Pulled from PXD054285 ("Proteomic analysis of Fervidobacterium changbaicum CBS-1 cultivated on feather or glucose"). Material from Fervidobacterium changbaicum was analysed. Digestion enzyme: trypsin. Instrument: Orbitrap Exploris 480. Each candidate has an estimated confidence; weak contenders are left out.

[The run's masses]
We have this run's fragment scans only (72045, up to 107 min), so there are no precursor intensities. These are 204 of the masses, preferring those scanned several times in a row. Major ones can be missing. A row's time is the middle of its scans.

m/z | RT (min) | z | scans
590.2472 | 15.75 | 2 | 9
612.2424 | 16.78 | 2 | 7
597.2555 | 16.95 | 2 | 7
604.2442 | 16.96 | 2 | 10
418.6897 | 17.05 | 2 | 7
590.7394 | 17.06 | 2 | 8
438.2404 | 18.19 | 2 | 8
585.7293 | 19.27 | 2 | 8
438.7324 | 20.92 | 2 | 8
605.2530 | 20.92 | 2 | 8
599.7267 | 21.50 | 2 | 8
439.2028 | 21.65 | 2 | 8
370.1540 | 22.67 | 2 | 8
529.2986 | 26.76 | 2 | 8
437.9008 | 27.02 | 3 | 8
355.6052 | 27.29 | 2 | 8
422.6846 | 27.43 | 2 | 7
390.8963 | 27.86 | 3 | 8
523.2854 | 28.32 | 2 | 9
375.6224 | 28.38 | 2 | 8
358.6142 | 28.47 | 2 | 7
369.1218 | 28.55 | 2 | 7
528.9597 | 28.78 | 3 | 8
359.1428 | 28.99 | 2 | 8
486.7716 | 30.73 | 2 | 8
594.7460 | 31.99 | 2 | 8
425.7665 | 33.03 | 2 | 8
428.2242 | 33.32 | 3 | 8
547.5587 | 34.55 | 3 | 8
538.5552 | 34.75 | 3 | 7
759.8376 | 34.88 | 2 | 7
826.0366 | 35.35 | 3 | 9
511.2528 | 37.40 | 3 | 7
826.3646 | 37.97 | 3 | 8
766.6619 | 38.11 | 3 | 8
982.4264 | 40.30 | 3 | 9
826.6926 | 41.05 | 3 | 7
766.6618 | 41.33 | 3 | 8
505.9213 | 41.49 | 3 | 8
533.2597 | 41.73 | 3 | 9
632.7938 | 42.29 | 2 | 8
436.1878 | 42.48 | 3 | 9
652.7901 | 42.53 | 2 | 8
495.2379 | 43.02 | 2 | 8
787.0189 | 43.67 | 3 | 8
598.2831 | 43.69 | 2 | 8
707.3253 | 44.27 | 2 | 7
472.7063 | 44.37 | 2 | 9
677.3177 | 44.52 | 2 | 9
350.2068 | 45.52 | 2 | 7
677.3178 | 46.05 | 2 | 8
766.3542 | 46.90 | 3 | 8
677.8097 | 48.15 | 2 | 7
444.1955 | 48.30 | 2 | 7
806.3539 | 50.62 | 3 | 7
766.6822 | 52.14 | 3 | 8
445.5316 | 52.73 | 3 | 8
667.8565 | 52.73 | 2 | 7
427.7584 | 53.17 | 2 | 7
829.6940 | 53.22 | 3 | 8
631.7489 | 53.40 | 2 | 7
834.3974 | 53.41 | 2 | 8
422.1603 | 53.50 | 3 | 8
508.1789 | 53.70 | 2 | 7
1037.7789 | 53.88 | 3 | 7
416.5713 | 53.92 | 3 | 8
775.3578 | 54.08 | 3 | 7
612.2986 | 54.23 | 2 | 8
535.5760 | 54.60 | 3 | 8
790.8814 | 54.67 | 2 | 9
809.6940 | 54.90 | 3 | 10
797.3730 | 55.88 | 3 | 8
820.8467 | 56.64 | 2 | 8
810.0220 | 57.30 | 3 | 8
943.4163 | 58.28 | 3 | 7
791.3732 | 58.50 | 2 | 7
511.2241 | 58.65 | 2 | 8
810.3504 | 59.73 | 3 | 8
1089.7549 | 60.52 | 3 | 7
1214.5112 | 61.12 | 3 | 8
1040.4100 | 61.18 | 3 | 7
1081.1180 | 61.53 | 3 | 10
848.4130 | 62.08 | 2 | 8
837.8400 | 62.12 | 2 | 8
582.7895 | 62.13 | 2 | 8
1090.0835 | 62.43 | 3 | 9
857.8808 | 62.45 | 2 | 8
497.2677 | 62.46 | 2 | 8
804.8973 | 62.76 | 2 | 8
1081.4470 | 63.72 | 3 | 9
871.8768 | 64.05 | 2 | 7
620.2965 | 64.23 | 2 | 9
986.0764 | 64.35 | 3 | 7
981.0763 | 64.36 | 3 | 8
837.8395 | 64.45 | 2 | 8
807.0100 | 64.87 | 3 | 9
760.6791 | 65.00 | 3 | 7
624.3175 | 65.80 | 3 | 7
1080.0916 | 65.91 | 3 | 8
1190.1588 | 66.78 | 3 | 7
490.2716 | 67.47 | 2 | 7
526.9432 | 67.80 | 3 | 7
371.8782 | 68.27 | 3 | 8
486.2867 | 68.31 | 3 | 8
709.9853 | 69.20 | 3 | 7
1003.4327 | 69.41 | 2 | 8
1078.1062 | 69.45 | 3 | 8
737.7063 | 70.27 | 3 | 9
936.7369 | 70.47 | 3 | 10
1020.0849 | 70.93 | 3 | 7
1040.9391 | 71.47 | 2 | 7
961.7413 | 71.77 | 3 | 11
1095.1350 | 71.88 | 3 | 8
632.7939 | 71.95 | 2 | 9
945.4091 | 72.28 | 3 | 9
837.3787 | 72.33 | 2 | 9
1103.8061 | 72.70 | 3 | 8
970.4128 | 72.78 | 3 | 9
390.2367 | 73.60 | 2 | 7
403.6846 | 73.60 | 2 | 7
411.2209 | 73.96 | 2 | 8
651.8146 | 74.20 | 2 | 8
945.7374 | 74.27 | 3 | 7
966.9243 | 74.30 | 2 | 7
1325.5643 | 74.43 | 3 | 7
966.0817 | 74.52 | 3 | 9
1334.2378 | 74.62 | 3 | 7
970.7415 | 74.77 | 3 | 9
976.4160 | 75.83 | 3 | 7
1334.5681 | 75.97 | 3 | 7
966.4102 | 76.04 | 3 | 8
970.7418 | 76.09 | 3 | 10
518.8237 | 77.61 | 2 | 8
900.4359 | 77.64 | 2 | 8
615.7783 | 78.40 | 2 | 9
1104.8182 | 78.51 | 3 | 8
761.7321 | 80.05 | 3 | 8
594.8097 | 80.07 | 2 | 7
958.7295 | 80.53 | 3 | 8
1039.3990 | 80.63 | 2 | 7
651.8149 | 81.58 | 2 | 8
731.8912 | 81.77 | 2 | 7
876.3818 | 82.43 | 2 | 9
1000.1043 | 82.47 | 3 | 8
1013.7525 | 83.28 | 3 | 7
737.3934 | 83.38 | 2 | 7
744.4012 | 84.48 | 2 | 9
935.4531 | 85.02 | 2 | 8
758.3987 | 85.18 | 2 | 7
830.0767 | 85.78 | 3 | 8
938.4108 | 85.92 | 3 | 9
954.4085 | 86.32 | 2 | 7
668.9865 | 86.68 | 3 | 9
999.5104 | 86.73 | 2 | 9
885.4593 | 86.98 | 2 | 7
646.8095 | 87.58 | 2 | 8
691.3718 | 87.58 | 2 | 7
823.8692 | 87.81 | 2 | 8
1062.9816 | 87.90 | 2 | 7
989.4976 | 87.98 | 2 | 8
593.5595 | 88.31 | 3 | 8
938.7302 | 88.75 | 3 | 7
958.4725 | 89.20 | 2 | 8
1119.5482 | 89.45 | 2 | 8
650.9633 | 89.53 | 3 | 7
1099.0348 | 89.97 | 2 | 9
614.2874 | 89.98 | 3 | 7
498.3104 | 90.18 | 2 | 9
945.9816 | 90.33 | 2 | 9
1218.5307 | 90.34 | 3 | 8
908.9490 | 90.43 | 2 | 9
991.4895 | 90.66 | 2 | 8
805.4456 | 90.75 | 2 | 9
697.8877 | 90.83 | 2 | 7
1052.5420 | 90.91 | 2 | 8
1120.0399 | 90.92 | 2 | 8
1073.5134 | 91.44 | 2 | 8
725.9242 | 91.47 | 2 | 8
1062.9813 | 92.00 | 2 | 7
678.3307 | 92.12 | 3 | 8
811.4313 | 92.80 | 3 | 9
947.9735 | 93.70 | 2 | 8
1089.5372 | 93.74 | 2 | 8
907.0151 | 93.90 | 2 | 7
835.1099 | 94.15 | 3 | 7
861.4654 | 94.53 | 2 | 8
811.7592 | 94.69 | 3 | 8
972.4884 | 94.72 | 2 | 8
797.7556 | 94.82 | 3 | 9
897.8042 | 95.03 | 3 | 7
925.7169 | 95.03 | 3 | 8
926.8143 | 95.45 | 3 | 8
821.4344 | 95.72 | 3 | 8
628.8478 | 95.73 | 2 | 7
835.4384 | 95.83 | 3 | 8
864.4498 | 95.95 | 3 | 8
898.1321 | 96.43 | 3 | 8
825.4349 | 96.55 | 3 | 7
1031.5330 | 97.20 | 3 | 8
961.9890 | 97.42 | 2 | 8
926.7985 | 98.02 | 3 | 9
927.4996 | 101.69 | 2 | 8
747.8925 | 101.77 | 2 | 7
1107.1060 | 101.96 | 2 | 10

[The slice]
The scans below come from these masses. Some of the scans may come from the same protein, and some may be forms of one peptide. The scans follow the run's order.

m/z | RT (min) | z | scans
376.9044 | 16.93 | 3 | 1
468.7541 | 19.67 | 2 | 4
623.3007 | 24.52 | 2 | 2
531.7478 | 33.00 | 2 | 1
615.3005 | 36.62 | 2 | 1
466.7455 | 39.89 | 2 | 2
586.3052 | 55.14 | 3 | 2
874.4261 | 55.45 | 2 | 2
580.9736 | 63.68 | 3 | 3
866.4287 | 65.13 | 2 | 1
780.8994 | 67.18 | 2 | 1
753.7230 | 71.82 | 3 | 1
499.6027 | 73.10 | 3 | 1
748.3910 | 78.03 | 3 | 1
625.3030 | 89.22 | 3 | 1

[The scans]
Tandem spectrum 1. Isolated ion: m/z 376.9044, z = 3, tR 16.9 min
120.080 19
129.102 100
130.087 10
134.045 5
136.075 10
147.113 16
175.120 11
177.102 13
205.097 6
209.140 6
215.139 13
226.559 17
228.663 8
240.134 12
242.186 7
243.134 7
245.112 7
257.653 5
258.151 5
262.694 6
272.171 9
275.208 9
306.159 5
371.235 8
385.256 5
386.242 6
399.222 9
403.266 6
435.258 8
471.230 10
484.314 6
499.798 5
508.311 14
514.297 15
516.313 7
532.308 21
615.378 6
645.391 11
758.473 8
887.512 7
Leading candidate: LKELIEQKK (confidence 99%)
Matched peaks: 129.102 y1-H2O; 130.087 y1-NH3; 147.113 y1; 242.186 b2; 257.653 y4-H2O^2; 275.208 y2; 371.235 b3; 385.256 y3-H2O; 386.242 y3-NH3; 403.266 y3; 435.258 y7-H2O^2; 484.314 b4; 499.798 y8-NH3^2; 508.311 y8^2; 514.297 y4-H2O; 532.308 y4; 645.391 y5; 758.473 y6; 887.512 y7

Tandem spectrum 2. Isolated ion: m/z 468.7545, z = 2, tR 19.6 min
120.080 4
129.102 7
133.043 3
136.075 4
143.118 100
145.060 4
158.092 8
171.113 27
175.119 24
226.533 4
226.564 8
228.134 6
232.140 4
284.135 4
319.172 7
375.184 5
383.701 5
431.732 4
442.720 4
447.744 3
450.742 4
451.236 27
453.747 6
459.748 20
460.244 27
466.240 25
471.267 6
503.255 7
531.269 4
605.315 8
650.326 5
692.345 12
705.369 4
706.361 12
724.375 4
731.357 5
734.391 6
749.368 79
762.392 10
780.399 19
Leading candidate: RGLGSFGSR (confidence 98%)
Matched peaks: 120.080 F immonium; 158.092 y1-NH3; 175.119 y1; 228.134 int(GLG); 319.172 y3; 459.748 precursor-H2O^2; 460.244 precursor-NH3^2; 466.240 y4; 471.267 b5; 705.369 y7-H2O; 734.391 a8; 762.392 b8; 780.399 y8

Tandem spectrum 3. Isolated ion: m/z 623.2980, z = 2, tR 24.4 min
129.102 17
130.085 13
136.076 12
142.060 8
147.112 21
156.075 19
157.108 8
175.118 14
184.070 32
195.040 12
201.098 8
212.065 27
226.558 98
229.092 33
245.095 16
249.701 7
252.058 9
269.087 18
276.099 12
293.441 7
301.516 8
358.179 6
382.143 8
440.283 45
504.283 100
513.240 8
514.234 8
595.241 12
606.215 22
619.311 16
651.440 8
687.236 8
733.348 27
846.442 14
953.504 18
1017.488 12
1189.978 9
Leading candidate: NNGNLNDPM[Oxidation]IK (confidence 99%)
Matched peaks: 129.102 y1-H2O; 130.085 y1-NH3; 147.112 y1; 201.098 a2; 212.065 b2-NH3; 229.092 b2; 245.095 int(PM[Oxidation]); 269.087 b3-NH3; 358.179 y6-H2O^2; 382.143 b4-H2O; 440.283 y4-CH4SO; 504.283 y4; 513.240 b5; 619.311 y5; 733.348 y6; 846.442 y7; 953.504 y9-CH4SO; 1017.488 y9

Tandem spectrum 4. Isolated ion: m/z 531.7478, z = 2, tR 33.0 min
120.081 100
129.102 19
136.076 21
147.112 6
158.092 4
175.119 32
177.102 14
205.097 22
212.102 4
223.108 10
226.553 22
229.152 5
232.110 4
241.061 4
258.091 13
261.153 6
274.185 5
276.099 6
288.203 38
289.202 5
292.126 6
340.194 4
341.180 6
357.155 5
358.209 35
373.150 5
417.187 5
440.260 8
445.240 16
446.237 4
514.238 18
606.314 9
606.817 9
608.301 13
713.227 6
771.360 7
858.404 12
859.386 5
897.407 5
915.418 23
Leading candidate: FGSYYSPNK (confidence 99%)
Matched peaks: 120.081 F immonium; 129.102 y1-H2O; 136.076 Y immonium; 147.112 y1; 177.102 a2; 205.097 b2; 212.102 int(PN); 261.153 y2; 292.126 b3; 340.194 y3-H2O; 341.180 y3-NH3; 358.209 y3; 445.240 y4; 608.301 y5; 771.360 y6; 858.404 y7; 897.407 y8-H2O; 915.418 y8

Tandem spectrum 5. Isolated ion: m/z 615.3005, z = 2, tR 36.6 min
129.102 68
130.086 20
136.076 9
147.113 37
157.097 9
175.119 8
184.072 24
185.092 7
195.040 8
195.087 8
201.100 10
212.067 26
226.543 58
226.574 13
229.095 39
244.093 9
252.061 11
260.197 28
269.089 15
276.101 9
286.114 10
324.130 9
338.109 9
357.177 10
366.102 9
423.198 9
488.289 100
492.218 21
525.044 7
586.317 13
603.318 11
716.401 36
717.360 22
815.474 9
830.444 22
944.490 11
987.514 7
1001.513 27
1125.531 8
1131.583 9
Compared with scan 3, the neutral mass is about 15.99 Da lighter. Recurring here: scan 3's b2 and y1. Moved by the same mass: scan 3's y4 to 488.289, y5 to 603.318, y6 to 717.360, y7 to 830.444, y9 to 1001.513.
Leading candidate: NNGNLNDPMIK (confidence 99%)
Matched peaks: 129.102 y1-H2O; 130.086 y1-NH3; 147.113 y1; 201.100 a2; 212.067 b2-NH3; 229.095 b2; 260.197 y2; 269.089 b3-NH3; 286.114 b3; 488.289 y4; 603.318 y5; 717.360 y6; 830.444 y7; 944.490 y8; 1001.513 y9

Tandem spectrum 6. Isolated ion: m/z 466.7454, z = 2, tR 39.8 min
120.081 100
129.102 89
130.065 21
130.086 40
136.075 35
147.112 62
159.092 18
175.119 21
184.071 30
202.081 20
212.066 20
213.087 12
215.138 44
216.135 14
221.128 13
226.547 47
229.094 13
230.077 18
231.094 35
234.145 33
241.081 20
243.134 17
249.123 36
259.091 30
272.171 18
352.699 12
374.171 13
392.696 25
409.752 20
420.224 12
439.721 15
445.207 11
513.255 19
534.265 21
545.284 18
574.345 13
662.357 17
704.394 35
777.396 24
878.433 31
Leading candidate: unidentified

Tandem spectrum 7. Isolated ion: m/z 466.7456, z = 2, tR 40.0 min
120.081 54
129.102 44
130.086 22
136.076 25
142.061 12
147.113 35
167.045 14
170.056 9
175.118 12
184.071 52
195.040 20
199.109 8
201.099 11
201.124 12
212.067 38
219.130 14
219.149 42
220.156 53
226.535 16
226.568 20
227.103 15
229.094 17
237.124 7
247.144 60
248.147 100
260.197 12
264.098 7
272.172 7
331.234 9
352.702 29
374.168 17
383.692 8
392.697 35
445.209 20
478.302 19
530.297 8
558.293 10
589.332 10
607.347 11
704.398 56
Leading candidate: NNPEFALK (confidence 99%)
Matched peaks: 120.081 F immonium; 129.102 y1-H2O; 130.086 y1-NH3; 147.113 y1; 201.099 a2; 212.067 b2-NH3; 229.094 b2; 260.197 y2; 331.234 y3; 352.702 y6^2; 374.168 int(PEF); 445.209 int(PEFA); 478.302 y4; 558.293 int(PEFAL); 589.332 y5-H2O; 607.347 y5; 704.398 y6

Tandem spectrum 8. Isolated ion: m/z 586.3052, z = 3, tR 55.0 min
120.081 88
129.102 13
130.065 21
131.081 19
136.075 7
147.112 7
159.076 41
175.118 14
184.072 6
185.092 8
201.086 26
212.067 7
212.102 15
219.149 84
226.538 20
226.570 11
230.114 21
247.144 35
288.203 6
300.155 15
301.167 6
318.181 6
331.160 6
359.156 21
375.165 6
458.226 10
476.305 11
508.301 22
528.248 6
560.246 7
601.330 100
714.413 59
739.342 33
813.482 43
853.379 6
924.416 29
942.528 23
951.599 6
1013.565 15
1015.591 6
Leading candidate: NNGNLNDPM[Oxidation]IKIELR (confidence 60%)
Matched peaks: 175.118 y1; 212.067 b2-NH3; 288.203 y2; 476.305 y8-CH4SO^2; 508.301 y8^2; 951.599 y8-CH4SO; 1015.591 y8

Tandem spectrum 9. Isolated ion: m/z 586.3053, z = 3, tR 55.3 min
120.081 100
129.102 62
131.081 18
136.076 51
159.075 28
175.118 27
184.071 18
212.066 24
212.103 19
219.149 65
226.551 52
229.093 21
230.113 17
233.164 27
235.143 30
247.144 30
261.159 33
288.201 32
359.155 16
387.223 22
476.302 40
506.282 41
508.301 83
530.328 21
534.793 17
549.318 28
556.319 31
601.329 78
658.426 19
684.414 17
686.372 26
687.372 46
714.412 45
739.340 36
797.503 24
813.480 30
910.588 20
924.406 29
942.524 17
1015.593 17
Relative to scan 3, the neutral mass is about 511.31 Da heavier. Shared peaks include scan 3's b2. Moved by the same mass: that scan's y1 to 658.426 (y5 here), y4 to 1015.593 (y8 here).
Leading candidate: NNGNLNDPM[Oxidation]IKIELR (confidence 90%)
Matched peaks: 175.118 y1; 212.066 b2-NH3; 229.093 b2; 288.201 y2; 476.302 y8-CH4SO^2; 508.301 y8^2; 530.328 y4; 658.426 y5; 1015.593 y8

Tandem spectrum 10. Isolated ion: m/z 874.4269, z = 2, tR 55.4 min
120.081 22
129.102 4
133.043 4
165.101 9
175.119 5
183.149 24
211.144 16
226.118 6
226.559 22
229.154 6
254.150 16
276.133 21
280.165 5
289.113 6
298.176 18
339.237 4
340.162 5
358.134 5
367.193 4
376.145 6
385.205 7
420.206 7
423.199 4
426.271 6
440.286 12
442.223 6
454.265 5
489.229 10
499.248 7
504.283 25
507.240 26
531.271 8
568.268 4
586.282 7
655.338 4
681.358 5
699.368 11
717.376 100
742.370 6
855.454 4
Leading candidate: FQLNNNGNLNDPM[Oxidation]IK (confidence 60%)
Matched peaks: 120.081 F immonium; 129.102 y1-H2O; 276.133 b2; 440.286 y4-CH4SO; 504.283 y4

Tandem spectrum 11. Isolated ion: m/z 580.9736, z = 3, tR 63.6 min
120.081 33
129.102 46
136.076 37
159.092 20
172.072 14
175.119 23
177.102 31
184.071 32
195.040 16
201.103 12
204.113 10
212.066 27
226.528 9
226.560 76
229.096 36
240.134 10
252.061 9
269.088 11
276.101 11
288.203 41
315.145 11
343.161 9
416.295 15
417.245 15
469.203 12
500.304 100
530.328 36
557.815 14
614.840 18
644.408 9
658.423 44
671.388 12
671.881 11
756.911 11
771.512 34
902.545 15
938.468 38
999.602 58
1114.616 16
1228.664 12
Compared with scan 9, this peptide measures about 16.00 Da lighter. Shared peaks include that scan's b2, y1, y2, y4 and y5. Shifted by that mass, divided by the ion's charge: that scan's y8 to 999.602, y8^2 to 500.304.
Leading candidate: NNGNLNDPMIKIELR (confidence 99%)
Matched peaks: 172.072 int(NG); 175.119 y1; 212.066 b2-NH3; 229.096 b2; 269.088 b3-NH3; 288.203 y2; 343.161 int(LND); 417.245 y3; 500.304 y8^2; 530.328 y4; 557.815 y9^2; 614.840 y10^2; 658.423 y5; 671.388 y11^2; 756.911 y13^2; 771.512 y6; 902.545 y7; 999.602 y8; 1114.616 y9; 1228.664 y10

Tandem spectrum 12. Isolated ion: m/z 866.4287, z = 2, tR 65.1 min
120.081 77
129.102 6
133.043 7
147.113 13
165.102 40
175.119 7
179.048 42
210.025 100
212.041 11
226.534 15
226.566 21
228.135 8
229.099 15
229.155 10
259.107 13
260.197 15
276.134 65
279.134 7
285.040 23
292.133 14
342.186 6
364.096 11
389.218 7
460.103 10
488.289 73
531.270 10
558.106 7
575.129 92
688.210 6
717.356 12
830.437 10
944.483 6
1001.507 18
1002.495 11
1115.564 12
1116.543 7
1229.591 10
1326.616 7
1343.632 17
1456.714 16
Compared with scan 5, the neutral mass is about 502.26 Da heavier. Recurring here: that scan's y1, y2, y4, y6, y7, y8 and y9.
Leading candidate: FQLNNNGNLNDPMIK (confidence 99%)
Matched peaks: 120.081 F immonium; 129.102 y1-H2O; 147.113 y1; 228.135 int(LN); 229.099 int(PM); 259.107 b2-NH3; 260.197 y2; 276.134 b2; 342.186 int(PMI); 389.218 b3; 488.289 y4; 717.356 y6; 830.437 y7; 944.483 y8; 1001.507 y9; 1115.564 y10; 1229.591 y11; 1326.616 y12-NH3; 1343.632 y12; 1456.714 y13

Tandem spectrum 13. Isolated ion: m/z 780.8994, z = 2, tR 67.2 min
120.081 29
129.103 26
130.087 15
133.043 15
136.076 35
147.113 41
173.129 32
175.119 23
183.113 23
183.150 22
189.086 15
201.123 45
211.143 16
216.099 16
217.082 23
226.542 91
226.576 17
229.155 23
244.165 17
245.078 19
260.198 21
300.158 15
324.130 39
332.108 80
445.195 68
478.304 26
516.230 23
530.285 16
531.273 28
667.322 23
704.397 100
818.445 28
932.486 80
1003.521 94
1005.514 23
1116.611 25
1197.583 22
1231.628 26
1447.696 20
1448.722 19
Against scan 7, the neutral mass is about 628.31 Da heavier. The peaks in common include that scan's y1, y2, y4 and y6.
Leading candidate: ISEDLANNPEFALK (confidence 99%)
Matched peaks: 120.081 F immonium; 129.103 y1-H2O; 130.087 y1-NH3; 147.113 y1; 173.129 a2; 183.113 b2-H2O; 189.086 int(SE-CO); 201.123 b2; 217.082 int(SE); 245.078 int(ED); 260.198 y2; 300.158 int(DLA); 332.108 int(SED); 445.195 b4; 478.304 y4; 704.397 y6; 818.445 y7; 932.486 y8; 1003.521 y9; 1116.611 y10; 1231.628 y11; 1447.696 y13

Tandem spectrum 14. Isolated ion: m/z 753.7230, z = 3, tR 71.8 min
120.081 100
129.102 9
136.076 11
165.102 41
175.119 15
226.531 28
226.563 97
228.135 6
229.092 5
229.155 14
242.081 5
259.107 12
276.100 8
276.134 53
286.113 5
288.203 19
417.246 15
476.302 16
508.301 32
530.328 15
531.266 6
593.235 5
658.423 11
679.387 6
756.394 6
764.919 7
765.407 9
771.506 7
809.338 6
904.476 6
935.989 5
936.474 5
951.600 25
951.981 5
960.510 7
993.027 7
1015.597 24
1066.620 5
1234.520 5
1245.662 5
Against scan 9, this peptide measures about 502.25 Da heavier. Shared peaks include scan 9's y1, y2, y4, y5, y8 and y8^2.
Leading candidate: FQLNNNGNLNDPM[Oxidation]IKIELR (confidence 99%)
Matched peaks: 120.081 F immonium; 175.119 y1; 228.135 int(LN); 229.092 int(NN); 259.107 b2-NH3; 276.134 b2; 286.113 int(NNG); 288.203 y2; 417.246 y3; 476.302 y8-CH4SO^2; 508.301 y8^2; 530.328 y4; 658.423 y5; 679.387 y11^2; 756.394 y13-NH3^2; 764.919 y13^2; 771.506 y6; 951.600 y8-CH4SO; 1015.597 y8; 1066.620 y9-CH4SO

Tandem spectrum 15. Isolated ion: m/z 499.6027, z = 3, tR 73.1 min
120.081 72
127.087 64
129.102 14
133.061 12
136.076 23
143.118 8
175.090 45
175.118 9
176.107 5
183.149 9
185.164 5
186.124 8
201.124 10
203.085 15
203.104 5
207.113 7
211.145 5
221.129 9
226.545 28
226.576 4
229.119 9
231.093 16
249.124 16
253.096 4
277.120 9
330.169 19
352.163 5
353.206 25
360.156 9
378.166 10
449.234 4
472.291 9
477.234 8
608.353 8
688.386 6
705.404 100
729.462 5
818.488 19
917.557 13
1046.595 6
Leading candidate: AMFTEVIPSAFKR (confidence 99%)
Matched peaks: 120.081 F immonium; 175.090 a2; 175.118 y1; 183.149 int(IP-CO); 201.124 int(EV-CO); 203.085 b2; 211.145 int(IP); 221.129 int(FT-CO); 229.119 int(EV); 249.124 int(FT); 330.169 int(TEV); 353.206 y6^2; 360.156 int(FTE-H2O); 378.166 int(FTE); 477.234 int(FTEV); 608.353 y5; 705.404 y6; 818.488 y7; 917.557 y8; 1046.595 y9

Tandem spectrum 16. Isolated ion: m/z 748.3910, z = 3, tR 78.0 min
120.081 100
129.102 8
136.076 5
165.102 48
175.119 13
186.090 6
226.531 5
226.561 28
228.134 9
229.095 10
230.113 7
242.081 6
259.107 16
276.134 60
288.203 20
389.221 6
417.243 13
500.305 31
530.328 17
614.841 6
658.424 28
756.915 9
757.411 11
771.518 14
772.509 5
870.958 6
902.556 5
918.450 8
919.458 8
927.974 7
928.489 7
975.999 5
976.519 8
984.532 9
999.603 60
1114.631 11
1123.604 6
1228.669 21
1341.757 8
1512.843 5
Relative to scan 14, this peptide measures about 16.00 Da lighter. Recurring here: that scan's b2, y1, y2, y3, y4, y5 and y6. Shifted by that mass, divided by the ion's charge: scan 14's y8 to 999.603, y8^2 to 500.305, y13^2 to 756.915.
Leading candidate: FQLNNNGNLNDPMIKIELR (confidence 99%)
Matched peaks: 120.081 F immonium; 175.119 y1; 228.134 int(LN); 229.095 int(NN); 259.107 b2-NH3; 276.134 b2; 288.203 y2; 389.221 b3; 417.243 y3; 500.305 y8^2; 530.328 y4; 614.841 y10^2; 658.424 y5; 756.915 y13^2; 757.411 y13^2+i; 771.518 y6; 870.958 y15^2; 902.556 y7; 919.458 y16-NH3^2; 927.974 y16^2; 975.999 y17-NH3^2; 984.532 y17^2; 999.603 y8; 1114.631 y9; 1228.669 y10; 1341.757 y11

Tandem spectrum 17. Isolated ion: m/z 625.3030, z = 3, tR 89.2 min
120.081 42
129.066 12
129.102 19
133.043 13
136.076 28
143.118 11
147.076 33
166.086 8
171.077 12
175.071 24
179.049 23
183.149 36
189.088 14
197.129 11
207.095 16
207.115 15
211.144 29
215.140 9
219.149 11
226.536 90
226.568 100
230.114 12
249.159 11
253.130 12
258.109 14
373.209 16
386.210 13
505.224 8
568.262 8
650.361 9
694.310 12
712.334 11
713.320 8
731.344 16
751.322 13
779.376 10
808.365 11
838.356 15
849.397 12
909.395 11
Leading candidate: no peptide assigned

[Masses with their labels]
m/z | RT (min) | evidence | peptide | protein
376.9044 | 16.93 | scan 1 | LKELIEQKK | Uncharacterized protein (A0ABX5QRW9)
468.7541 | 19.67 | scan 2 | RGLGSFGSR | -
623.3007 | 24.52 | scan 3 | NNGNLNDPM[Oxidation]IK | Uncharacterized protein (A0ABX5QRW9)
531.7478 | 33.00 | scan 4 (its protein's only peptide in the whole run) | FGSYYSPNK | Phosphatidate cytidylyltransferase (A0ABX5QV06) (rests on one peptide)
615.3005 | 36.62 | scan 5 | NNGNLNDPMIK | Uncharacterized protein (A0ABX5QRW9)
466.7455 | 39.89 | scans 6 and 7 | NNPEFALK | Uncharacterized protein (A0ABX5QRW9)
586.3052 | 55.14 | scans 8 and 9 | NNGNLNDPM[Oxidation]IKIELR | Uncharacterized protein (A0ABX5QRW9)
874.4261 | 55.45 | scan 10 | FQLNNNGNLNDPM[Oxidation]IK (uncertain) | Uncharacterized protein (A0ABX5QRW9), if the peptide is right
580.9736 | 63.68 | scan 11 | NNGNLNDPMIKIELR | Uncharacterized protein (A0ABX5QRW9)
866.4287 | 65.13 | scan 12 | FQLNNNGNLNDPMIK | Uncharacterized protein (A0ABX5QRW9)
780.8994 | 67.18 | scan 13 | ISEDLANNPEFALK | Uncharacterized protein (A0ABX5QRW9)
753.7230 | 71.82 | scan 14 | FQLNNNGNLNDPM[Oxidation]IKIELR | Uncharacterized protein (A0ABX5QRW9)
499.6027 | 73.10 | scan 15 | AMFTEVIPSAFKR | Uncharacterized protein (A0ABX5QRW9)
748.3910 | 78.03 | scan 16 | FQLNNNGNLNDPMIKIELR | Uncharacterized protein (A0ABX5QRW9)
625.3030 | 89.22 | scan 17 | no label | -

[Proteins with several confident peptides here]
- Scans 1, 3, 5, 7, 9, 11, 12, 13, 14, 15 and 16: 8 peptides of Uncharacterized protein (CBS1_04960, A0ABX5QRW9). These scans cover residues 455-487, 490-502 and 513-521 of its 521 residues. Scans 8 and 10 may belong here too.